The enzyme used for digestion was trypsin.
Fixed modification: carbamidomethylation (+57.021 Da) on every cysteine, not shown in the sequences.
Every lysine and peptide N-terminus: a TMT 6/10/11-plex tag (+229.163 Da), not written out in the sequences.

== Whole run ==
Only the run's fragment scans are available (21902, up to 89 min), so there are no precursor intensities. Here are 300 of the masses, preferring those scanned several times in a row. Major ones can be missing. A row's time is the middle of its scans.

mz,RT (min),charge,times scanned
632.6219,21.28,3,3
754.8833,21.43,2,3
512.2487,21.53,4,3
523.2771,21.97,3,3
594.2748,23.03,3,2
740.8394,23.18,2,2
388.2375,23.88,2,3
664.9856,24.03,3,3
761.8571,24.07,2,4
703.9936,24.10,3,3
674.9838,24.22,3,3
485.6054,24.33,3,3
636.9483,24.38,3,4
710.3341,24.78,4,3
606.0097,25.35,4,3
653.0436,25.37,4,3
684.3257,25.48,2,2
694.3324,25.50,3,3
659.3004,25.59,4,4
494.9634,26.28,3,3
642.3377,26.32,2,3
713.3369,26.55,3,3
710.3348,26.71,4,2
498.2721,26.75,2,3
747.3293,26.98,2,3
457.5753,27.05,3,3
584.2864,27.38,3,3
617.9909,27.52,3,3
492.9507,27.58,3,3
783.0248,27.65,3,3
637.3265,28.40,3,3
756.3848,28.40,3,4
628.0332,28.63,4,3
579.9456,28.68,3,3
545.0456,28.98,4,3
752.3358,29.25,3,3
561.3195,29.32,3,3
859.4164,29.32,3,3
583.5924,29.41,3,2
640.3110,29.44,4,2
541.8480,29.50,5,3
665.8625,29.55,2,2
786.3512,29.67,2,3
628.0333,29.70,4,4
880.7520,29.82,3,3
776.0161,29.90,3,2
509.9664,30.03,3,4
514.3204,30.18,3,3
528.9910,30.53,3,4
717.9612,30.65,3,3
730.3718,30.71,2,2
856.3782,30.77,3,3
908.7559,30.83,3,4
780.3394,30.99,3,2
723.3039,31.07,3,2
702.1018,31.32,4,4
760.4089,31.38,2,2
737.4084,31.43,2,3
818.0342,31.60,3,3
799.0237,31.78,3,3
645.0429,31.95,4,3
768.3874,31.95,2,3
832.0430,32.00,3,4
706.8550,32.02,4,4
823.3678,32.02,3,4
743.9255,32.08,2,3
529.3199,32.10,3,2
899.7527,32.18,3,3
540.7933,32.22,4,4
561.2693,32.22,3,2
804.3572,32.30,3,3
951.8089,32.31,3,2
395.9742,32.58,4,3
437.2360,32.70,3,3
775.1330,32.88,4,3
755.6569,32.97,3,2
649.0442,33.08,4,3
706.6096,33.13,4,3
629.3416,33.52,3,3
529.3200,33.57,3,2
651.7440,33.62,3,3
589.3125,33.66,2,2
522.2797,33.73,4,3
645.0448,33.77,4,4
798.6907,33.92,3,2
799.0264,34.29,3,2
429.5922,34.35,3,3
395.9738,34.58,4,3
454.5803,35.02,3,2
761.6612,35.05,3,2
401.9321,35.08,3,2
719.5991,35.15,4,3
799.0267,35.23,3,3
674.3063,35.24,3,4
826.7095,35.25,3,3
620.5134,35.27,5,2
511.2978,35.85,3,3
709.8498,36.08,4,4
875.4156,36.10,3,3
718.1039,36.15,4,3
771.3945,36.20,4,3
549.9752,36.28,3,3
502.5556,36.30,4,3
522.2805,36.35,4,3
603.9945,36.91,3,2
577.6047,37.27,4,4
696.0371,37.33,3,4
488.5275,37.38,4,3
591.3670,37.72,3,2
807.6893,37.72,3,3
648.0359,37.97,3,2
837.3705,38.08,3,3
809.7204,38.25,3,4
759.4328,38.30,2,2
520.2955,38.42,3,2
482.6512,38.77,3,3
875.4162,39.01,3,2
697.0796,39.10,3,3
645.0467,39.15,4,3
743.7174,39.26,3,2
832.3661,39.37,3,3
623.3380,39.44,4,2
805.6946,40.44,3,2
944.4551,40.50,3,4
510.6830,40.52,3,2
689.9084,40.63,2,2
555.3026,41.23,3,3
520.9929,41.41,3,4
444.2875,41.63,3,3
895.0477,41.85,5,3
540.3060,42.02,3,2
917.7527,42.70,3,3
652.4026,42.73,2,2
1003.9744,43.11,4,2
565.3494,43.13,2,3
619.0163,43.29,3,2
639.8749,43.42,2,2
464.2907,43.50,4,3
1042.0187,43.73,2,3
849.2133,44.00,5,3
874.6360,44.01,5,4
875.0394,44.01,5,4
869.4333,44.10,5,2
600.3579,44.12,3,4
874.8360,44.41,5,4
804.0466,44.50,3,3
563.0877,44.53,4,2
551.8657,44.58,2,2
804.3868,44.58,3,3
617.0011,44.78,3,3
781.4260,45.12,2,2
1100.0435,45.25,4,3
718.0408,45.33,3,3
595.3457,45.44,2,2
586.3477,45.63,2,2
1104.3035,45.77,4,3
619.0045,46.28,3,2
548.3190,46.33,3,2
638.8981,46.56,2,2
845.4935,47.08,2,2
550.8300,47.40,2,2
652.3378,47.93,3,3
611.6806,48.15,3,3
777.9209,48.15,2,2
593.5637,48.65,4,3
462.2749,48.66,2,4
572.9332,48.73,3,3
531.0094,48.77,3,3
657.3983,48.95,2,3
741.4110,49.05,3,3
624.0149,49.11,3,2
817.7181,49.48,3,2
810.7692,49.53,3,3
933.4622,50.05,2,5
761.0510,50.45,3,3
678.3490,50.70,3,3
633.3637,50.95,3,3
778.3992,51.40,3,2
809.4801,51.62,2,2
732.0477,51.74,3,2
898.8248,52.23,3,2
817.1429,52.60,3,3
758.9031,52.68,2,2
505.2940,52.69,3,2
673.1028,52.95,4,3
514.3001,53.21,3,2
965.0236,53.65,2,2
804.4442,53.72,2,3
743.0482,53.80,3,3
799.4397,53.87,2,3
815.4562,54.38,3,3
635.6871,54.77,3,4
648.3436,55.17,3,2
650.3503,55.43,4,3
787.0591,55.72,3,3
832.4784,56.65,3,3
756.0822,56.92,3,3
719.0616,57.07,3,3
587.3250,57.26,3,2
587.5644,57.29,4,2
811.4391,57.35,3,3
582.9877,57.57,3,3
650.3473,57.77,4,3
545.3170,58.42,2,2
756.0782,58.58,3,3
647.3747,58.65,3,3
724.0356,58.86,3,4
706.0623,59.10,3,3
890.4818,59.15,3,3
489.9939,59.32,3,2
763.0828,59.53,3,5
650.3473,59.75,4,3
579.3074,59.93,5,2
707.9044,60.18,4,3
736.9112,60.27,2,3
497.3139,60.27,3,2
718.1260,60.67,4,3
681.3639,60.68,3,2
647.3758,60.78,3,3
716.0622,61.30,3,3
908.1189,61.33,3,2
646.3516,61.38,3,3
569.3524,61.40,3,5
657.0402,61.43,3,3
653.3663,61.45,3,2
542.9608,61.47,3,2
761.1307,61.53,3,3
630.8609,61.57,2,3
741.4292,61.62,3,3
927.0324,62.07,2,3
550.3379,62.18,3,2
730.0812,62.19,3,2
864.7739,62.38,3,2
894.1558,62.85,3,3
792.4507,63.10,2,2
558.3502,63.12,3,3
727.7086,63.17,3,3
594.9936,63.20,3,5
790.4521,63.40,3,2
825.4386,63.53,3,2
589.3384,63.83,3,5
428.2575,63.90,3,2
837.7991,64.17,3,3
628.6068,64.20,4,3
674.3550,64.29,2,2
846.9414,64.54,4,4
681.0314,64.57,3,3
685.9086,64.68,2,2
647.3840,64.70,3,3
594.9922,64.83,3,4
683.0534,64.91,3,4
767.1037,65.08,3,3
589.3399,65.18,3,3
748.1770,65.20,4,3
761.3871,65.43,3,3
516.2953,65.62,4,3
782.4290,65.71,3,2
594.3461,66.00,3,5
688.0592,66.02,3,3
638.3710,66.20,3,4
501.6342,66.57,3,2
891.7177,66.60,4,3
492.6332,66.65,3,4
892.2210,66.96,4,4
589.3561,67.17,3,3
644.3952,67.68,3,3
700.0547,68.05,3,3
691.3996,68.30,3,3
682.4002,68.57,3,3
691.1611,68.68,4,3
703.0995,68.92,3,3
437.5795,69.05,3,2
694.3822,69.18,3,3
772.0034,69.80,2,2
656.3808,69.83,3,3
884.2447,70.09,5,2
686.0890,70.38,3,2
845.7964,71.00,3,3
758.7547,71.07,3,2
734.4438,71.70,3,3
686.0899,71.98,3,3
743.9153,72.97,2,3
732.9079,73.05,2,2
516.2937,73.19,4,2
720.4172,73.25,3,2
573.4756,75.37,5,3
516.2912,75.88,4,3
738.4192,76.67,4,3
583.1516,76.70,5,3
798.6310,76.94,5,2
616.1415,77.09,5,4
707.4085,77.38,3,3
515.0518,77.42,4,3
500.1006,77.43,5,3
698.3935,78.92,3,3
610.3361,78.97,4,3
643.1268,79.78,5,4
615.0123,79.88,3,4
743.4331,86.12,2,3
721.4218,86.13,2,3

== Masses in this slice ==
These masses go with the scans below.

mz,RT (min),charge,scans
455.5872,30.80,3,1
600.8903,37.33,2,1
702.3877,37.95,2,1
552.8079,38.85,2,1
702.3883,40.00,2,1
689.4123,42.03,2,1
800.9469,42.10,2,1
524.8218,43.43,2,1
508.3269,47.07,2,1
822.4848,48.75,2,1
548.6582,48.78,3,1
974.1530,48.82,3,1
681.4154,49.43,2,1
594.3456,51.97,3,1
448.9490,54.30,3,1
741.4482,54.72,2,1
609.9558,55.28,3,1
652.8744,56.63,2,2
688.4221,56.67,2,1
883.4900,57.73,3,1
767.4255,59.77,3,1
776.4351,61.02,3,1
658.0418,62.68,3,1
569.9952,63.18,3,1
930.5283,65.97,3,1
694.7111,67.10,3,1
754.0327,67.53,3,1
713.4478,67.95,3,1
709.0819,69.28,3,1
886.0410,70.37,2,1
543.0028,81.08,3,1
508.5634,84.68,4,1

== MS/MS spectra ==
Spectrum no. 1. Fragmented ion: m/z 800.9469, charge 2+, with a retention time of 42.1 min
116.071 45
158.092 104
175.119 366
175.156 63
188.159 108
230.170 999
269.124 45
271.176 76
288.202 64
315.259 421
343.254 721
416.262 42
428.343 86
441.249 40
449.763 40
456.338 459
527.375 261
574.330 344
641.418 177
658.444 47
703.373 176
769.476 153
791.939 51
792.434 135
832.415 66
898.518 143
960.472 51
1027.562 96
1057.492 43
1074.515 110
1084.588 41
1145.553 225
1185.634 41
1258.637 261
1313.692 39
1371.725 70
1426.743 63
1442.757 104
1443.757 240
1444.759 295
Interpreted peaks: 175.12: y1+ +R | 288.20: y2+ +I | 416.26: y3+ +Q | 574.33: y5+ +GT | 703.37: y6+ +E | 832.42: y7+ +E | 960.47: y8+ +Q | 1074.52: y9+ +N | 1145.55: y10+ +A | 1258.64: y11+ +L | 343.25: b1+ +L | 456.34: b2+ +L | 527.38: b3+ +A | 641.42: b4+ +N | 769.48: b5+ +Q | 898.52: b6+ +E | 1027.56: b7+ +E | 1084.59: b8+ +G | 1185.63: b9+ +T | 1313.69: b10+ +Q | 158.09: y1-NH3+ | 271.18: y2-NH3+ | 1057.49: y9-NH3+ | 315.26: a1+ | 428.34: a2+ | 791.94: prec-H2O++ | 792.43: prec-NH3++ | 230.17: whole tag
Top candidate: LLANQEEGTQIR
Estimated confidence: 0.99

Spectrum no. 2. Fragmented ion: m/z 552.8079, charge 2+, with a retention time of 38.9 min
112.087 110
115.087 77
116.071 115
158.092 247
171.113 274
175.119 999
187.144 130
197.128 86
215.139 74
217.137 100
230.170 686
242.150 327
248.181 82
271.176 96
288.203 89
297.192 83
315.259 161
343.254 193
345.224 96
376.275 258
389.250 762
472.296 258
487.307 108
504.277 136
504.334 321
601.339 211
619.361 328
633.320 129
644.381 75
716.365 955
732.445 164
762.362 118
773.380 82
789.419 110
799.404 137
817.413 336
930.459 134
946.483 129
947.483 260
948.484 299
Interpreted peaks: 175.12: y1+ +R | 288.20: y2+ +L | 389.25: y3+ +T | 504.28: y4+ +D | 633.32: y5+ +E | 762.36: y6+ +E | 343.25: b1+ +L | 472.30: b2+ +E | 601.34: b3+ +E | 716.37: b4+ +D | 817.41: b5+ +T | 158.09: y1-NH3+ | 271.18: y2-NH3+ | 799.40: b5-H2O+ | 315.26: a1+ | 789.42: a5+ | 187.14: int. TL-CO | 197.13: int. TL-H2O | 215.14: int. TL | 112.09: imm R-NH3 | 230.17: whole tag
Top candidate: LEEDTLR
Estimated confidence: 0.99

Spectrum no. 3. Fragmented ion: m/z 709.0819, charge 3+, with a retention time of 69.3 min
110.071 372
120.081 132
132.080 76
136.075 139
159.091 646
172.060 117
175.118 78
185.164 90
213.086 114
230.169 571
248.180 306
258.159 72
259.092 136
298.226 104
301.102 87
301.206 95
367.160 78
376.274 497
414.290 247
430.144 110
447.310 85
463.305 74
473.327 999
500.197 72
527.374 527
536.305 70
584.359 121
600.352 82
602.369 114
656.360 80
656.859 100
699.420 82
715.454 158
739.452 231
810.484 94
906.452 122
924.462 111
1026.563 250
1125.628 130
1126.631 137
Interpreted peaks: 376.27: y1+ +K | 473.33: y2+ +P | 602.37: y3+ +E | 715.45: y4+ +I | 301.21: b1+ +A | 414.29: b2+ +L | 527.37: b3+ +L | 739.45: b5+ +PD | 810.48: b6+ +A | 1026.56: b8+ +TD | 1125.63: b9+ +V | 584.36: y3-H2O+ | 213.09: int. PD | 500.20: int. PDATD | 159.09: imm W | 230.17: whole tag | 1126.63: b9+ isotope
Top candidate: ALLPDATDVWVIEPK
Estimated confidence: 0.99

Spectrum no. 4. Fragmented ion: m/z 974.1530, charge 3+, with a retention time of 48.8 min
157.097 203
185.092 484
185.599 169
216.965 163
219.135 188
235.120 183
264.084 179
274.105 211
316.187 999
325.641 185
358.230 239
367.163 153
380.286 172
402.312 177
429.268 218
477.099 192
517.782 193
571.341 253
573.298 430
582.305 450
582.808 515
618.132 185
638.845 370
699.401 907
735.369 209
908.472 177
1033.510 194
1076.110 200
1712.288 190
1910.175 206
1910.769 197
Interpreted peaks: 219.14: y2+ +SL | 316.19: y3+ +P | 358.23: b1+ +Q | 429.27: b2+ +A | 571.34: b4+ +AA | 699.40: b5+ +Q | 517.78: b8++ +PHT | 582.31: b9++ +E | 638.85: b10++ +I | 573.30: b9-H2O++ | 157.10: int. PS-CO | 185.09: int. PS | 235.12: int. PH | 274.11: int. GDT | 582.81: b9++ isotope
Top candidate: QAAAQPHTEIPEGTTAEEAGIGDTPSL
Estimated confidence: 0.90

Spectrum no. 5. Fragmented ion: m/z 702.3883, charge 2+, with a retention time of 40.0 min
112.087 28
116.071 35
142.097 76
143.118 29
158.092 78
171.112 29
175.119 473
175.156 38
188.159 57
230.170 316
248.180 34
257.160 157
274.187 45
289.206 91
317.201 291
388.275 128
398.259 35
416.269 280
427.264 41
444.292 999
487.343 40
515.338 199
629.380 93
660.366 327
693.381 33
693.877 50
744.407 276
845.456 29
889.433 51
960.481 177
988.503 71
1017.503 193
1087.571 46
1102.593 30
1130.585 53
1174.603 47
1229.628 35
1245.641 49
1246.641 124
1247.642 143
Interpreted peaks: 175.12: y1+ +R | 274.19: y2+ +V | 444.29: y4+ +GI | 660.37: y6+ +TD | 889.43: y8+ +ND | 988.50: y9+ +V | 1087.57: y10+ +V | 317.20: b1+ +S | 416.27: b2+ +V | 515.34: b3+ +V | 629.38: b4+ +N | 744.41: b5+ +D | 845.46: b6+ +T | 960.48: b7+ +D | 1017.50: b8+ +G | 1130.59: b9+ +I | 158.09: y1-NH3+ | 257.16: y2-NH3+ | 427.26: y4-NH3+ | 398.26: b2-H2O+ | 289.21: a1+ | 388.28: a2+ | 487.34: a3+ | 1102.59: a9+ | 693.38: prec-H2O++ | 693.88: prec-NH3++ | 143.12: int. GI-CO | 171.11: int. GI | 112.09: imm R-NH3 | 230.17: whole tag
Top candidate: SVVNDTDGIVR
Estimated confidence: 0.99

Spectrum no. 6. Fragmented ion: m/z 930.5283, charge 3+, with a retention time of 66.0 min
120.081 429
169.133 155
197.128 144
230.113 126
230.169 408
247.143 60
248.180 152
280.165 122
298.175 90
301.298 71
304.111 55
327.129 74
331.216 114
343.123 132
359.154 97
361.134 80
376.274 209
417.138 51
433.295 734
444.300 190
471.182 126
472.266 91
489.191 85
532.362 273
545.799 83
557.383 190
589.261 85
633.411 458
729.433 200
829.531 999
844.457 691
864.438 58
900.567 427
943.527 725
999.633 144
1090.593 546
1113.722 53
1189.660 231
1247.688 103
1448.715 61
Interpreted peaks: 376.27: y1+ +K | 433.30: y2+ +G | 532.36: y3+ +V | 633.41: y4+ +T | 829.53: y6+ +PV | 900.57: y7+ +A | 999.63: y8+ +V | 331.22: b1+ +T | 444.30: b2+ +I | 557.38: b3+ +I | 729.43: b5+ +GD | 844.46: b6+ +D | 943.53: b7+ +V | 1090.59: b8+ +F | 1189.66: b9+ +V | 169.13: int. PV-CO | 197.13: int. PV | 230.11: int. TQ | 247.14: int. VF | 280.17: int. PVT-H2O | 298.18: int. PVT | 304.11: int. SDT | 359.15: int. VGSD | 361.13: int. GSDT | 120.08: imm F | 230.17: whole tag
Top candidate: TIIGDDVFVGSDTQLVAPVTVGK
Estimated confidence: 0.99

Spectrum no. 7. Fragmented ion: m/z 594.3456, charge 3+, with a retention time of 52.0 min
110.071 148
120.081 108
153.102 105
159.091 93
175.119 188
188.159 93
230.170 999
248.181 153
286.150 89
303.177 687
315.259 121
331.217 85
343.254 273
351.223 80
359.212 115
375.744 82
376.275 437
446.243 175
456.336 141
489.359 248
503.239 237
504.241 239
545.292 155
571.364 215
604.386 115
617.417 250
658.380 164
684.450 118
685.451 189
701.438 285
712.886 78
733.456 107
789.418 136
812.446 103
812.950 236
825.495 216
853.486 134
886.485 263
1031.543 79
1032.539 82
Interpreted peaks: 376.28: y1+ +K | 375.74: y4++ +AFR | 331.22: b1+ +T | 446.24: b2+ +D | 789.42: b5+ +ITE | 1031.54: b7+ +LE | 733.46: y4-NH3+ | 120.08: imm F | 230.17: whole tag | 1032.54: b7+ isotope
Top candidate: TDITELEAFRK
Estimated confidence: 0.99

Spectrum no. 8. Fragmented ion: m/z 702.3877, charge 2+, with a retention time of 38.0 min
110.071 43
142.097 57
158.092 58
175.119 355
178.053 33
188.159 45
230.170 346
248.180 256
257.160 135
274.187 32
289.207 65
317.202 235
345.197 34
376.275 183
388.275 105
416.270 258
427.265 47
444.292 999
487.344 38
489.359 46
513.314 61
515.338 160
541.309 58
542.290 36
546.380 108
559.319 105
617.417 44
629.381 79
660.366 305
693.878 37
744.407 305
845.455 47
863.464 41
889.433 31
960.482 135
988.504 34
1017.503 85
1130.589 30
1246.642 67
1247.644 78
Same precursor as scan 5, but 2 min earlier. Recurring here: that scan's b8+, b9+, y1+, y2+, y4+, y6+, y8+ and y9+.
Interpreted peaks: 175.12: y1+ +R | 274.19: y2+ +V | 444.29: y4+ +GI | 559.32: y5+ +D | 660.37: y6+ +T | 889.43: y8+ +ND | 988.50: y9+ +V | 317.20: b1+ +S | 416.27: b2+ +V | 515.34: b3+ +V | 629.38: b4+ +N | 744.41: b5+ +D | 845.46: b6+ +T | 960.48: b7+ +D | 1017.50: b8+ +G | 1130.59: b9+ +I | 158.09: y1-NH3+ | 257.16: y2-NH3+ | 427.27: y4-NH3+ | 541.31: y5-H2O+ | 542.29: y5-NH3+ | 289.21: a1+ | 388.28: a2+ | 487.34: a3+ | 693.88: prec-NH3++ | 230.17: whole tag
Top candidate: SVVNDTDGIVR
Estimated confidence: 0.99

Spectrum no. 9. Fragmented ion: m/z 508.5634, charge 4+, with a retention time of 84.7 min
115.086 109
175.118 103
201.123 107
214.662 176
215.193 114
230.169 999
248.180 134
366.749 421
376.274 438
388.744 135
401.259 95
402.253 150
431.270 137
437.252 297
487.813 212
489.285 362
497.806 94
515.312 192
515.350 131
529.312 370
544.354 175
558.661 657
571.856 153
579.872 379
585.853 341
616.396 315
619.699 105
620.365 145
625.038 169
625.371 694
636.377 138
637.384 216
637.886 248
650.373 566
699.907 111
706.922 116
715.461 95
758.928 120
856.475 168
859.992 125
Interpreted peaks: 376.27: y1+ +K | 366.75: y4++ +VTR | 431.27: y5++ +E | 487.81: y6++ +L | 544.35: y7++ +L | 579.87: y8++ +A | 637.38: y9++ +D | 402.25: b2+ +TA | 489.29: b3+ +S | 437.25: b6++ +LRD | 529.31: b8++ +AL | 585.85: b9++ +L | 650.37: b10++ +E | 699.91: b11++ +V | 515.35: y2-NH3+ | 616.40: y3-NH3+ | 715.46: y4-NH3+ | 706.92: y10-NH3++ | 856.48: b6-NH3+ | 201.12: int. SL | 230.17: whole tag | 637.89: y9++ isotope
Top candidate: TASLRDALLEVTRK
Estimated confidence: 0.99

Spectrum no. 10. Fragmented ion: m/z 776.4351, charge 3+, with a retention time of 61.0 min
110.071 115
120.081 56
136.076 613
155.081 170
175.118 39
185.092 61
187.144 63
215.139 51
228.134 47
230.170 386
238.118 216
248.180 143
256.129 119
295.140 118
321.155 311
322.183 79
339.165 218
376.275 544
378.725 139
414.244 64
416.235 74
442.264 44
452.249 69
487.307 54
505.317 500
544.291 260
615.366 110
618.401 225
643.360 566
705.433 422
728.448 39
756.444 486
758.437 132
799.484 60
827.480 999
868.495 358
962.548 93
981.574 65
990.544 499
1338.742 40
Interpreted peaks: 376.28: y1+ +K | 505.32: y2+ +E | 618.40: y3+ +L | 705.43: y4+ +S | 868.50: y5+ +Y | 981.57: y6+ +L | 416.24: b2+ +GE | 544.29: b3+ +Q | 643.36: b4+ +V | 756.44: b5+ +L | 827.48: b6+ +A | 990.54: b7+ +Y | 487.31: y2-H2O+ | 615.37: a4+ | 728.45: a5+ | 799.48: a6+ | 962.55: a7+ | 155.08: int. PG | 187.14: int. TL-CO | 215.14: int. TL | 228.13: int. QV | 238.12: int. PGT-H2O | 256.13: int. PGT | 136.08: imm Y | 230.17: whole tag
Top candidate: GEQVLAYPGTTLYSLEK
Estimated confidence: 0.99

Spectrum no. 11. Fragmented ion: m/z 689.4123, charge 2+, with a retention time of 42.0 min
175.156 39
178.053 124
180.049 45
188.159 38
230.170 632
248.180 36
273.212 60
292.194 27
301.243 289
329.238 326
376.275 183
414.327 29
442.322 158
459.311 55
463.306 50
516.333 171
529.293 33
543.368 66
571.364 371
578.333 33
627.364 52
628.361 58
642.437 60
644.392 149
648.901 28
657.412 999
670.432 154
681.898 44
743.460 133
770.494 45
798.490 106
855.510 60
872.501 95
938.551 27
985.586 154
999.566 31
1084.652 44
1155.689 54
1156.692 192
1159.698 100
Interpreted peaks: 376.28: y1+ +K | 329.24: b1+ +V | 442.32: b2+ +L | 571.36: b3+ +E | 670.43: b4+ +V | 798.49: b5+ +Q | 855.51: b6+ +G | 459.31: y2-CH4SO+ | 516.33: y3-CH4SO+ | 644.39: y4-CH4SO+ | 743.46: y5-CH4SO+ | 872.50: y6-CH4SO+ | 985.59: y7-CH4SO+ | 938.55: b7-CH4SO+ | 301.24: a1+ | 414.33: a2+ | 543.37: a3+ | 642.44: a4+ | 770.49: a5+ | 657.41: prec-CH4SO++ | 230.17: whole tag
Top candidate: VLEVQGM[+15.9949]K
Estimated confidence: 0.99

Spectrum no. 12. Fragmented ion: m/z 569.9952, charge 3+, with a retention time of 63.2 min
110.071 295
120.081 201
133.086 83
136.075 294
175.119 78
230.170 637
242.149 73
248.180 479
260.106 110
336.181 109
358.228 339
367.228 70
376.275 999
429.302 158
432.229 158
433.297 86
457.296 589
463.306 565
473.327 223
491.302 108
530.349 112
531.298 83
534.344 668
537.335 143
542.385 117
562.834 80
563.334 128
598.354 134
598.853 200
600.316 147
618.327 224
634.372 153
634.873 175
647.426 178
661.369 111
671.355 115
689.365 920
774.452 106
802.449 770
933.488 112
Interpreted peaks: 376.28: y1+ +K | 463.31: y2+ +S | 534.34: y3+ +A | 647.43: y4+ +L | 432.23: b2+ +SD | 531.30: b3+ +V | 618.33: b4+ +S | 689.37: b5+ +A | 802.45: b6+ +L | 933.49: b7+ +M | 600.32: b4-H2O+ | 671.36: b5-H2O+ | 661.37: a5+ | 774.45: a6+ | 242.15: int. QL | 260.11: int. MQ | 230.17: whole tag
Top candidate: SDVSALMQLASK
Estimated confidence: 0.99

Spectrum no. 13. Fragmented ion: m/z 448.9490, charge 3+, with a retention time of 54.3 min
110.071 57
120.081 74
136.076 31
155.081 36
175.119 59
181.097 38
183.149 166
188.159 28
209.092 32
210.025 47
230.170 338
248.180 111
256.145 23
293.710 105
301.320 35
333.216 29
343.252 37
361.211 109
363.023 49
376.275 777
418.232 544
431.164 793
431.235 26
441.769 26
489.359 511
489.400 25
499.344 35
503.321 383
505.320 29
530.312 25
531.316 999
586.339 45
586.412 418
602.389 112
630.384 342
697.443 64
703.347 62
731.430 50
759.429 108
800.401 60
Interpreted peaks: 376.28: y1+ +K | 489.36: y2+ +L | 586.41: y3+ +P | 293.71: y3++ | 361.21: b1+ +M | 418.23: b2+ +G | 531.32: b3+ +L | 630.38: b4+ +V | 759.43: b5+ +E | 697.44: y4-H2O+ | 333.22: a1+ | 503.32: a3+ | 602.39: a4+ | 731.43: a5+ | 230.17: whole tag
Top candidate: MGLVEPLK
Estimated confidence: 0.99

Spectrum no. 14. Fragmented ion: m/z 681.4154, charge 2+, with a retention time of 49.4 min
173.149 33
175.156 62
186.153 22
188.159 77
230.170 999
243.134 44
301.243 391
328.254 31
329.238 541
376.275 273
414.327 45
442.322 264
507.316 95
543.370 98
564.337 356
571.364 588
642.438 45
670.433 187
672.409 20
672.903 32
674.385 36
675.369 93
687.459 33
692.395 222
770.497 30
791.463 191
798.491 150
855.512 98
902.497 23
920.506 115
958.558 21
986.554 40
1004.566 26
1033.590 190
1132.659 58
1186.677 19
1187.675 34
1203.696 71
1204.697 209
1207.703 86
Relative to scan 11, this peptide measures about 15.99 Da lighter. Recurring here: scan 11's b1+, b2+, b3+, b4+, b5+, b6+ and y1+.
Interpreted peaks: 376.28: y1+ +K | 507.32: y2+ +M | 564.34: y3+ +G | 692.40: y4+ +Q | 791.46: y5+ +V | 920.51: y6+ +E | 1033.59: y7+ +L | 329.24: b1+ +V | 442.32: b2+ +L | 571.36: b3+ +E | 670.43: b4+ +V | 798.49: b5+ +Q | 855.51: b6+ +G | 986.55: b7+ +M | 674.39: y4-H2O+ | 675.37: y4-NH3+ | 902.50: y6-H2O+ | 301.24: a1+ | 414.33: a2+ | 543.37: a3+ | 642.44: a4+ | 770.50: a5+ | 958.56: a7+ | 672.41: prec-H2O++ | 672.90: prec-NH3++ | 243.13: int. LE | 230.17: whole tag
Top candidate: VLEVQGMK
Estimated confidence: 0.99

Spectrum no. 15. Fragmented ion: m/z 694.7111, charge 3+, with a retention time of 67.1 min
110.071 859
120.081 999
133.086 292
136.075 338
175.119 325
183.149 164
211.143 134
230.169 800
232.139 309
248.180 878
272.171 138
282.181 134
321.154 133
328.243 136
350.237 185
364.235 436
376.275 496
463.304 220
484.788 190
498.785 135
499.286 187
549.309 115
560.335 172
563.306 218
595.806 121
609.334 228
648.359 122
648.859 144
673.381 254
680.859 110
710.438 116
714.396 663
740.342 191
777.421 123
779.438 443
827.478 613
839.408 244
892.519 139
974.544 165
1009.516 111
Interpreted peaks: 175.12: y1+ +R | 232.14: y2+ +G | 740.34: y7+ | 839.41: y8+ +V | 1009.52: y10+ +AV | 714.40: b6+ | 827.48: b7+ +L | 974.54: b8+ +F | 110.07: imm H | 120.08: imm F | 230.17: whole tag
Top candidate: VAAAGDLFVAVVGHQADGR
Estimated confidence: 0.90

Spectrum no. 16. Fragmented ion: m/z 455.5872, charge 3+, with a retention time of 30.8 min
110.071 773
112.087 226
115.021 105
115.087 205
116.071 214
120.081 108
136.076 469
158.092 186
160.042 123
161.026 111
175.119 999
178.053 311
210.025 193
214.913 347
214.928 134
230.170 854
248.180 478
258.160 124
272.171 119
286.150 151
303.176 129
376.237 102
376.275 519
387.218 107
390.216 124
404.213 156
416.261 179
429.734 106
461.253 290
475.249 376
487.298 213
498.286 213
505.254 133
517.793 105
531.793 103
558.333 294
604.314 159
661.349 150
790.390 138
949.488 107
Interpreted peaks: 175.12: y1+ +R | 303.18: y2+ +Q | 416.26: y3+ +I | 487.30: y4+ +A | 558.33: y5+ +A | 258.16: b2++ +ER | 404.21: b4++ +YE | 949.49: b6+ +AA | 475.25: b6++ | 531.79: b7++ +I | 158.09: y1-NH3+ | 286.15: y2-NH3+ | 498.29: b2-NH3+ | 661.35: b3-NH3+ | 790.39: b4-NH3+ | 112.09: imm R-NH3 | 136.08: imm Y | 230.17: whole tag
Top candidate: ERYEAAIQR
Estimated confidence: 0.99

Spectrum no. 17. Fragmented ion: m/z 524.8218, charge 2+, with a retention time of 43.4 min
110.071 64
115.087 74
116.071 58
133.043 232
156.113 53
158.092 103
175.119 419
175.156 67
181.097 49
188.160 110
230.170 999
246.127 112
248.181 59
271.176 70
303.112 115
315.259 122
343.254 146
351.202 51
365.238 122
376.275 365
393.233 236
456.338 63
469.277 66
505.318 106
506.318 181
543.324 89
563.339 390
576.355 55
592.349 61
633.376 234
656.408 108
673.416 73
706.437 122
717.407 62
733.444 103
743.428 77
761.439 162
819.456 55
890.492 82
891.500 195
Interpreted peaks: 175.12: y1+ +R | 543.32: y5+ | 656.41: y6+ +L | 393.23: b1+ +Y | 506.32: b2+ +L | 563.34: b3+ +G | 761.44: b5+ +PT | 158.09: y1-NH3+ | 271.18: y2-NH3+ | 469.28: y4-NH3+ | 743.43: b5-H2O+ | 365.24: a1+ | 733.44: a5+ | 230.17: whole tag
Top candidate: YLGPTIR
Estimated confidence: 0.99

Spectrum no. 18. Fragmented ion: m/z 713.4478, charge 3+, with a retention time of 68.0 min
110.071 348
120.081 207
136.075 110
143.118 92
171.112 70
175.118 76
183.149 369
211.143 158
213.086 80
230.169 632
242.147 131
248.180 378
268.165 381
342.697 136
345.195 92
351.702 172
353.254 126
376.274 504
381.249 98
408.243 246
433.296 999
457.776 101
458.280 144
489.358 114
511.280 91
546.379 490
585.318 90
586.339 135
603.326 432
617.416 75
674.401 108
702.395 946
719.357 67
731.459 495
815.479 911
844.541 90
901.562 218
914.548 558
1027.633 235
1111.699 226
Interpreted peaks: 376.27: y1+ +K | 433.30: y2+ +G | 546.38: y3+ +L | 731.46: y5+ +GQ | 844.54: y6+ +I | 901.56: y7+ +G | 1111.70: y9+ +PI | 603.33: b4+ | 702.40: b5+ +V | 815.48: b6+ +I | 914.55: b7+ +V | 1027.63: b8+ +L | 585.32: b4-H2O+ | 674.40: a5+ | 143.12: int. IG-CO | 171.11: int. IG | 183.15: int. LP-CO | 211.14: int. LP | 242.15: int. QL | 268.17: int. PIG | 381.25: int. LPIG | 230.17: whole tag
Top candidate: GTNTVIVLPIGIGQLGK
Estimated confidence: 0.99

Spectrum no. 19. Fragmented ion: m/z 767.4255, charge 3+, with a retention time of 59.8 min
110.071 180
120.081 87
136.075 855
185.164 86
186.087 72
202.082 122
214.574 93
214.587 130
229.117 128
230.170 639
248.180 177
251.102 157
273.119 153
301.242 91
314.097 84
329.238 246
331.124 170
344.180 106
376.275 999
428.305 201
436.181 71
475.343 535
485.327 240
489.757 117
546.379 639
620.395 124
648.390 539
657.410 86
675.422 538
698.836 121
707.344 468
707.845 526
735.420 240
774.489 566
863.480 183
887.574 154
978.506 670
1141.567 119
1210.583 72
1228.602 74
Interpreted peaks: 376.28: y1+ +K | 475.34: y2+ +V | 546.38: y3+ +A | 675.42: y4+ +E | 774.49: y5+ +V | 887.57: y6+ +I | 329.24: b1+ +V | 428.31: b2+ +V | 485.33: b3+ +G | 648.39: b4+ +Y | 735.42: b5+ +S | 863.48: b6+ +Q | 978.51: b7+ +D | 1141.57: b8+ +Y | 1228.60: b9+ +S | 657.41: y4-H2O+ | 1210.58: b9-H2O+ | 301.24: a1+ | 620.40: a4+ | 186.09: int. NA | 202.08: int. SN | 229.12: int. VE | 251.10: int. YS | 273.12: int. SNA | 331.12: int. SQD | 436.18: int. GYSQ | 136.08: imm Y | 230.17: whole tag
Top candidate: VVGYSQDYSNAIVEAVK
Estimated confidence: 0.99

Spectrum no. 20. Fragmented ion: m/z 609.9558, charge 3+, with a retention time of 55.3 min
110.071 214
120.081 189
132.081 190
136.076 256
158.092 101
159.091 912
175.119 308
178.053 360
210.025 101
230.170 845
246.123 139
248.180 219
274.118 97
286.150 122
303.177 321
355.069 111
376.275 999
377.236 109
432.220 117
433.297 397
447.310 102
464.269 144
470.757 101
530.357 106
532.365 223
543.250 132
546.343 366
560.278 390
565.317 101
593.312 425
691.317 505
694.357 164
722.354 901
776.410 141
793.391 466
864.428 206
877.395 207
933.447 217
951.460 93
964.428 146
Interpreted peaks: 175.12: y1+ +R | 303.18: y2+ +Q | 432.22: y3+ +E | 560.28: y4+ +Q | 691.32: y5+ +M | 877.40: y6+ +W | 964.43: y7+ +S | 377.24: b1+ +F | 464.27: b2+ +S | 593.31: b3+ +E | 722.35: b4+ +E | 793.39: b5+ +A | 864.43: b6+ +A | 951.46: b7+ +S | 158.09: y1-NH3+ | 286.15: y2-NH3+ | 543.25: y4-NH3+ | 933.45: b7-H2O+ | 565.32: a3+ | 694.36: a4+ | 246.12: int. SW-CO | 274.12: int. SW | 120.08: imm F | 159.09: imm W | 230.17: whole tag
Top candidate: FSEEAASWMQEQR
Estimated confidence: 0.99

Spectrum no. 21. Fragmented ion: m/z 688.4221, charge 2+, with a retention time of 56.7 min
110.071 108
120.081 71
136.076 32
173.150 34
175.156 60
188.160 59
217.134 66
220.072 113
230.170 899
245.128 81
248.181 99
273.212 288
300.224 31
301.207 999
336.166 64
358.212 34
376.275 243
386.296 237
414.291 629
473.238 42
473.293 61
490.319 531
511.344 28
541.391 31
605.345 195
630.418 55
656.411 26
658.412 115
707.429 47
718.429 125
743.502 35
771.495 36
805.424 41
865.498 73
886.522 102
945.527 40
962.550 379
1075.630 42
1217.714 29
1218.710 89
Interpreted peaks: 376.28: y1+ +K | 490.32: y2+ +N | 605.35: y3+ +D | 718.43: y4+ +I | 865.50: y5+ +F | 962.55: y6+ +P | 1075.63: y7+ +L | 301.21: b1+ +A | 414.29: b2+ +L | 511.34: b3+ +P | 658.41: b4+ +F | 771.50: b5+ +I | 886.52: b6+ +D | 473.29: y2-NH3+ | 945.53: y6-NH3+ | 273.21: a1+ | 386.30: a2+ | 630.42: a4+ | 743.50: a5+ | 217.13: int. PF-CO | 245.13: int. PF | 358.21: int. LPF | 473.24: int. PFID | 120.08: imm F | 230.17: whole tag
Top candidate: ALPFIDNK
Estimated confidence: 0.99

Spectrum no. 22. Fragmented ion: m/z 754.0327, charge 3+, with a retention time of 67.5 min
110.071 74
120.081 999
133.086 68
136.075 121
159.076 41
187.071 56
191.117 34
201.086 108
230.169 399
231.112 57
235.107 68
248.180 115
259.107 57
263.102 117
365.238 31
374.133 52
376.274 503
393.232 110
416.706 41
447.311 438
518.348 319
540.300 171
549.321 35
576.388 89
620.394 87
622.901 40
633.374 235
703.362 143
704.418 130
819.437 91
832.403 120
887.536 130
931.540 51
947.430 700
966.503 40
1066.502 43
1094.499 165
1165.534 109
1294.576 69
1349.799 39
Interpreted peaks: 376.27: y1+ +K | 447.31: y2+ +A | 518.35: y3+ +A | 633.37: y4+ +D | 819.44: y6+ +DA | 966.50: y7+ +F | 393.23: b1+ +Y | 540.30: b2+ +F | 703.36: b3+ +Y | 832.40: b4+ +E | 947.43: b5+ +D | 1094.50: b6+ +F | 1165.53: b7+ +A | 1294.58: b8+ +E | 365.24: a1+ | 1066.50: a6+ | 159.08: int. DA-CO | 187.07: int. DA | 201.09: int. AE | 235.11: int. DF-CO | 263.10: int. DF | 120.08: imm F | 136.08: imm Y | 230.17: whole tag
Top candidate: YFYEDFAEFDADAAK
Estimated confidence: 0.99

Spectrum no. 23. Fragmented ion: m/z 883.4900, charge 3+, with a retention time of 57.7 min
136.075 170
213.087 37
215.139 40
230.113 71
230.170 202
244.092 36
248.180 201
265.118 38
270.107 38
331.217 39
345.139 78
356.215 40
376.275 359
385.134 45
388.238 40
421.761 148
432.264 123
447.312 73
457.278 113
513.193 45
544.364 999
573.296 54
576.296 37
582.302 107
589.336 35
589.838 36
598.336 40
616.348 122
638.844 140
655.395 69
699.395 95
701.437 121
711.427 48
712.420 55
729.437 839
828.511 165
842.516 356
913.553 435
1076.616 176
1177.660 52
Interpreted peaks: 376.28: y1+ +K | 447.31: y2+ +A | 544.36: y3+ +P | 828.51: y6+ +VGQ | 331.22: b1+ +T | 432.26: b2+ +T | 616.35: b4+ +PS | 729.44: b5+ +I | 842.52: b6+ +I | 913.55: b7+ +A | 1076.62: b8+ +Y | 1177.66: b9+ +T | 655.40: y4-NH3+ | 712.42: y5-NH3+ | 598.34: b4-H2O+ | 711.43: b5-H2O+ | 701.44: a5+ | 215.14: int. TL | 230.11: int. TQ | 244.09: int. QD | 265.12: int. YT | 345.14: int. TQD | 136.08: imm Y | 230.17: whole tag
Top candidate: TTPSIIAYTQDGETLVGQPAK
Estimated confidence: 0.99

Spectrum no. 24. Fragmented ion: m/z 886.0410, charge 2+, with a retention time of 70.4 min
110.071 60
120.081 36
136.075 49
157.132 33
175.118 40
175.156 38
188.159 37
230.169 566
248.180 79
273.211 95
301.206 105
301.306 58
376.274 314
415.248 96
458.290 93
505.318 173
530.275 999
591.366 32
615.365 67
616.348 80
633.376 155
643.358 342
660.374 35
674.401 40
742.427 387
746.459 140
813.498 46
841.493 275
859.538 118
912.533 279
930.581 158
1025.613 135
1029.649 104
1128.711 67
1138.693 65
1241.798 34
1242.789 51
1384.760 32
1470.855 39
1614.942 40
Interpreted peaks: 376.27: y1+ +K | 505.32: y2+ +E | 633.38: y3+ +Q | 746.46: y4+ +L | 859.54: y5+ +L | 930.58: y6+ +A | 1029.65: y7+ +V | 1128.71: y8+ +V | 1241.80: y9+ +I | 1470.86: y11+ +ND | 301.21: b1+ +A | 415.25: b2+ +N | 530.28: b3+ +D | 643.36: b4+ +I | 742.43: b5+ +V | 841.49: b6+ +V | 912.53: b7+ +A | 1025.61: b8+ +L | 1138.69: b9+ +L | 615.37: y3-H2O+ | 616.35: y3-NH3+ | 273.21: a1+ | 813.50: a6+ | 230.17: whole tag
Top candidate: ANDIVVALLQEK
Estimated confidence: 0.99

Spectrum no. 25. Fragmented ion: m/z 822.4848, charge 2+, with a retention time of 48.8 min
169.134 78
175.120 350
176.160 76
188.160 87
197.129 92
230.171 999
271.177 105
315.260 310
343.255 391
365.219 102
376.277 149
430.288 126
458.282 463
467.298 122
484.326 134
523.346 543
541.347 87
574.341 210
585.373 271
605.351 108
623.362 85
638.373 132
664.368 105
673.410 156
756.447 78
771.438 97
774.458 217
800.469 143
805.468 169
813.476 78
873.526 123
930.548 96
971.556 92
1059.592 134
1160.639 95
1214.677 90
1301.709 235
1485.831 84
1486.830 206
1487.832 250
Interpreted peaks: 175.12: y1+ +R | 484.33: y4+ +PVI | 585.37: y5+ +T | 771.44: y7+ +GE | 971.56: y9+ +TV | 1214.68: y12+ +GSV | 1301.71: y13+ +S | 343.26: b1+ +L | 430.29: b2+ +S | 574.34: b4+ +GS | 673.41: b5+ +V | 774.46: b6+ +T | 873.53: b7+ +V | 930.55: b8+ +G | 1059.59: b9+ +E | 1160.64: b10+ +T | 271.18: y2-NH3+ | 467.30: y4-NH3+ | 756.45: b6-H2O+ | 315.26: a1+ | 813.48: prec-H2O++ | 169.13: int. PV-CO | 197.13: int. PV | 230.17: whole tag
Top candidate: LSGSVTVGETPVIR
Estimated confidence: 0.90

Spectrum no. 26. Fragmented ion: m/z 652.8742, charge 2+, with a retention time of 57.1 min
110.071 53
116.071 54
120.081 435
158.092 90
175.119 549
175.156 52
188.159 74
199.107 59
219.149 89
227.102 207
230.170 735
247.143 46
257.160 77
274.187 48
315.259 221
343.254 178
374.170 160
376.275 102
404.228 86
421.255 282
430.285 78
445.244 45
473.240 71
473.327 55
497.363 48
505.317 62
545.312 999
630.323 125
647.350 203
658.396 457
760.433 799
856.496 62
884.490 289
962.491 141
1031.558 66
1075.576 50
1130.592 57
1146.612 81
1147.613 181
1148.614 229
Interpreted peaks: 175.12: y1+ +R | 274.19: y2+ +V | 421.26: y3+ +F | 647.35: y5+ +PE | 760.43: y6+ +I | 962.49: y8+ +SD | 343.25: b1+ +I | 430.29: b2+ +S | 545.31: b3+ +D | 658.40: b4+ +I | 884.49: b6+ +PE | 1031.56: b7+ +F | 158.09: y1-NH3+ | 257.16: y2-NH3+ | 404.23: y3-NH3+ | 630.32: y5-NH3+ | 473.24: y8-NH3++ | 315.26: a1+ | 856.50: a6+ | 199.11: int. PE-CO | 219.15: int. FV-CO | 227.10: int. PE | 247.14: int. FV | 374.17: int. PEF | 120.08: imm F | 230.17: whole tag
Top candidate: ISDIPEFVR
Estimated confidence: 0.99

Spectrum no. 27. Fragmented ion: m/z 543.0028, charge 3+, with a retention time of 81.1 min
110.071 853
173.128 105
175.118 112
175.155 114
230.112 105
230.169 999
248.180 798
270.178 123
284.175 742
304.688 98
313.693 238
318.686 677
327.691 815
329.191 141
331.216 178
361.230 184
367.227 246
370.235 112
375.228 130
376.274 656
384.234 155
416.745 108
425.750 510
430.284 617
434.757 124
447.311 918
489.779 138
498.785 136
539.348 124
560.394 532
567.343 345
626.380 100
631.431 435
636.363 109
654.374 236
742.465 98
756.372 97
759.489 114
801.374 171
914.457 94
Interpreted peaks: 376.27: y1+ +K | 447.31: y2+ +A | 560.39: y3+ +L | 631.43: y4+ +A | 759.49: y5+ +Q | 331.22: b1+ +T | 430.28: b2+ +V | 567.34: b3+ +H | 284.18: b3++ | 654.37: b4+ +S | 327.69: b4++ | 384.23: b5++ +L | 434.76: b6++ +T | 498.79: b7++ +Q | 742.47: y5-NH3+ | 636.36: b4-H2O+ | 318.69: b4-H2O++ | 375.23: b5-H2O++ | 425.75: b6-H2O++ | 489.78: b7-H2O++ | 539.35: a3+ | 626.38: a4+ | 230.11: int. TQ | 110.07: imm H | 230.17: whole tag
Top candidate: TVHSLTQALAK
Estimated confidence: 0.99

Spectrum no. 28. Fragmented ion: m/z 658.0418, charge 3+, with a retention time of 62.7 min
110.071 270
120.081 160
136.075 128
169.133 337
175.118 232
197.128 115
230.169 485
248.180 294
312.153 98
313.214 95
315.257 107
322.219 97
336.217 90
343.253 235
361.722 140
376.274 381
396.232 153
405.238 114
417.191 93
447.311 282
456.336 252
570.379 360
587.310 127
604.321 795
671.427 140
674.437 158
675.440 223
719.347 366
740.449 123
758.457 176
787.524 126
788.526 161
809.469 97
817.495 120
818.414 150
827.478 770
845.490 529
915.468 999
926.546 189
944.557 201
Interpreted peaks: 175.12: y1+ +R | 604.32: y5+ | 719.35: y6+ +D | 818.41: y7+ +V | 915.47: y8+ +P | 343.25: b1+ +I | 456.34: b2+ +L | 570.38: b3+ +N | 671.43: b4+ +T | 758.46: b5+ +S | 845.49: b6+ +S | 944.56: b7+ +V | 417.19: y3-NH3+ | 740.45: b5-H2O+ | 827.48: b6-H2O+ | 926.55: b7-H2O+ | 315.26: a1+ | 817.50: a6+ | 169.13: int. PV-CO | 197.13: int. PV | 312.15: int. PVD | 230.17: whole tag
Top candidate: ILNTSSVIPVDGLCVR
Estimated confidence: 0.99

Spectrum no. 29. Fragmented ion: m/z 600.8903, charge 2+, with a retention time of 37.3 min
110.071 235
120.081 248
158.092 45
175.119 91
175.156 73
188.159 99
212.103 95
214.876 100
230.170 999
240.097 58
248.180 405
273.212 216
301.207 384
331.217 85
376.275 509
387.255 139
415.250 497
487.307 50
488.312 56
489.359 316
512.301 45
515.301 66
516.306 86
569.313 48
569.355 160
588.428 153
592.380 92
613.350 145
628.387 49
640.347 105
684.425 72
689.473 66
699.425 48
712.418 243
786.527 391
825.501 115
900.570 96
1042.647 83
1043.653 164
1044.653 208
Interpreted peaks: 376.28: y1+ +K | 489.36: y2+ +I | 588.43: y3+ +V | 689.47: y4+ +T | 786.53: y5+ +P | 900.57: y6+ +N | 301.21: b1+ +A | 415.25: b2+ +N | 512.30: b3+ +P | 613.35: b4+ +T | 712.42: b5+ +V | 825.50: b6+ +I | 273.21: a1+ | 387.26: a2+ | 684.43: a5+ | 592.38: prec-NH3++ | 212.10: int. NP | 230.17: whole tag
Top candidate: ANPTVIK
Estimated confidence: 0.99

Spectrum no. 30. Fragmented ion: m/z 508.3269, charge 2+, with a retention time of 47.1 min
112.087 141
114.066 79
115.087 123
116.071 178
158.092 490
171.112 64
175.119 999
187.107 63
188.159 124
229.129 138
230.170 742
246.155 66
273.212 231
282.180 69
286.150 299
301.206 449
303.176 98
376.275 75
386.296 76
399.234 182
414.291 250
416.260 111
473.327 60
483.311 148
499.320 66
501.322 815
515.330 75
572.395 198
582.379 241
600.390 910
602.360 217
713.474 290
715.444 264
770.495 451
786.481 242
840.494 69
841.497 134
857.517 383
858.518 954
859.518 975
Interpreted peaks: 175.12: y1+ +R | 246.16: y2+ +A | 303.18: y3+ +G | 416.26: y4+ +L | 515.33: y5+ +V | 602.36: y6+ +S | 715.44: y7+ +L | 301.21: b1+ +A | 414.29: b2+ +L | 501.32: b3+ +S | 600.39: b4+ +V | 713.47: b5+ +L | 770.50: b6+ +G | 158.09: y1-NH3+ | 229.13: y2-NH3+ | 286.15: y3-NH3+ | 399.23: y4-NH3+ | 483.31: b3-H2O+ | 582.38: b4-H2O+ | 273.21: a1+ | 386.30: a2+ | 473.33: a3+ | 572.40: a4+ | 499.32: prec-H2O++ | 171.11: int. LG | 187.11: int. SV | 112.09: imm R-NH3 | 230.17: whole tag
Top candidate: ALSVLGAR
Estimated confidence: 0.99

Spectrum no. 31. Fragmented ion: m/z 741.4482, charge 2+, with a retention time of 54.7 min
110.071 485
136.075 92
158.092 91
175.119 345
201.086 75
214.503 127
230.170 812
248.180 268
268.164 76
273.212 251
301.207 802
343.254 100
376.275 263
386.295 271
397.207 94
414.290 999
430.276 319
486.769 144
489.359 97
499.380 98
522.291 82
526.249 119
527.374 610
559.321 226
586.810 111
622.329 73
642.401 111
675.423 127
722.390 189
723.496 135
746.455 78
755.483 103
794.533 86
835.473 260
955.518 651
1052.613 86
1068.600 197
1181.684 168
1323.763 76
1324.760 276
Interpreted peaks: 175.12: y1+ +R | 430.28: y4+ +VGV | 559.32: y5+ +E | 955.52: y9+ | 1068.60: y10+ +I | 1181.68: y11+ +I | 301.21: b1+ +A | 414.29: b2+ +I | 527.37: b3+ +I | 723.50: b5+ +PV | 794.53: b6+ +A | 1052.61: b8+ +EE | 158.09: y1-NH3+ | 273.21: a1+ | 386.30: a2+ | 499.38: a3+ | 201.09: int. AE | 268.16: int. PVA | 397.21: int. PVAE | 526.25: int. PVAEE | 230.17: whole tag
Top candidate: AIIPVAEEVGVR
Estimated confidence: 0.99

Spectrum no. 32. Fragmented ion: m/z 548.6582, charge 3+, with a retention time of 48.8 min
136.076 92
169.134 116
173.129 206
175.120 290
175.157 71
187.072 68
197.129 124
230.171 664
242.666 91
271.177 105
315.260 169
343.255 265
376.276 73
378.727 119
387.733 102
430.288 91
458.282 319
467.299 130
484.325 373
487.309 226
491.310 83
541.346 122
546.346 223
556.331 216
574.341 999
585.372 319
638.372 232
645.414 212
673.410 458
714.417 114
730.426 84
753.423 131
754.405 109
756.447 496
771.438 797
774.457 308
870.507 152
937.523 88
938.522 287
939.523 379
Same neutral mass as scan 25, in a different charge state and at about the same time. The peaks in common include scan 25's b2+, b4+, b5+, b6+, y1+, y4+, y5+ and y7+.
Interpreted peaks: 175.12: y1+ +R | 484.33: y4+ +PVI | 242.67: y4++ | 585.37: y5+ +T | 714.42: y6+ +E | 771.44: y7+ +G | 870.51: y8+ +V | 343.26: b1+ +L | 430.29: b2+ +S | 487.31: b3+ +G | 574.34: b4+ +S | 673.41: b5+ +V | 774.46: b6+ +T | 271.18: y2-NH3+ | 467.30: y4-NH3+ | 753.42: y7-H2O+ | 754.41: y7-NH3+ | 556.33: b4-H2O+ | 756.45: b6-H2O+ | 315.26: a1+ | 546.35: a4+ | 645.41: a5+ | 169.13: int. PV-CO | 187.07: int. GE | 197.13: int. PV | 230.17: whole tag
Top candidate: LSGSVTVGETPVIR
Estimated confidence: 0.99

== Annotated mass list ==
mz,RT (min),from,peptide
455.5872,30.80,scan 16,ERYEAAIQR
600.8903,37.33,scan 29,ANPTVIK
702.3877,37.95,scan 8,SVVNDTDGIVR
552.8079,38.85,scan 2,LEEDTLR
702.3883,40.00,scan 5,SVVNDTDGIVR
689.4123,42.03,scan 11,VLEVQGM[+15.9949]K
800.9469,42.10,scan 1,LLANQEEGTQIR
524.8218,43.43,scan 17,YLGPTIR
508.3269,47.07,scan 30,ALSVLGAR
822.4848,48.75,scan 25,LSGSVTVGETPVIR
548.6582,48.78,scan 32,LSGSVTVGETPVIR
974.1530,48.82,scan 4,QAAAQPHTEIPEGTTAEEAGIGDTPSL
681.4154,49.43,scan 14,VLEVQGMK
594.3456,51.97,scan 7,TDITELEAFRK
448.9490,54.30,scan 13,MGLVEPLK
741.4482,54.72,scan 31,AIIPVAEEVGVR
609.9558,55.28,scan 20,FSEEAASWMQEQR
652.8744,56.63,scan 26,ISDIPEFVR
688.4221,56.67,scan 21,ALPFIDNK
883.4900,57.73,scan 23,TTPSIIAYTQDGETLVGQPAK
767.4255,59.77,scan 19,VVGYSQDYSNAIVEAVK
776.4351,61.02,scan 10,GEQVLAYPGTTLYSLEK
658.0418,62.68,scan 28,ILNTSSVIPVDGLCVR
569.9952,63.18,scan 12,SDVSALMQLASK
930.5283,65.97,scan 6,TIIGDDVFVGSDTQLVAPVTVGK
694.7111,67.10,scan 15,VAAAGDLFVAVVGHQADGR
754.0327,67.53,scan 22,YFYEDFAEFDADAAK
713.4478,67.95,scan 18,GTNTVIVLPIGIGQLGK
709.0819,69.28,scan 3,ALLPDATDVWVIEPK
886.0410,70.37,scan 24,ANDIVVALLQEK
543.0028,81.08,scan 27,TVHSLTQALAK
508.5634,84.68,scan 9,TASLRDALLEVTRK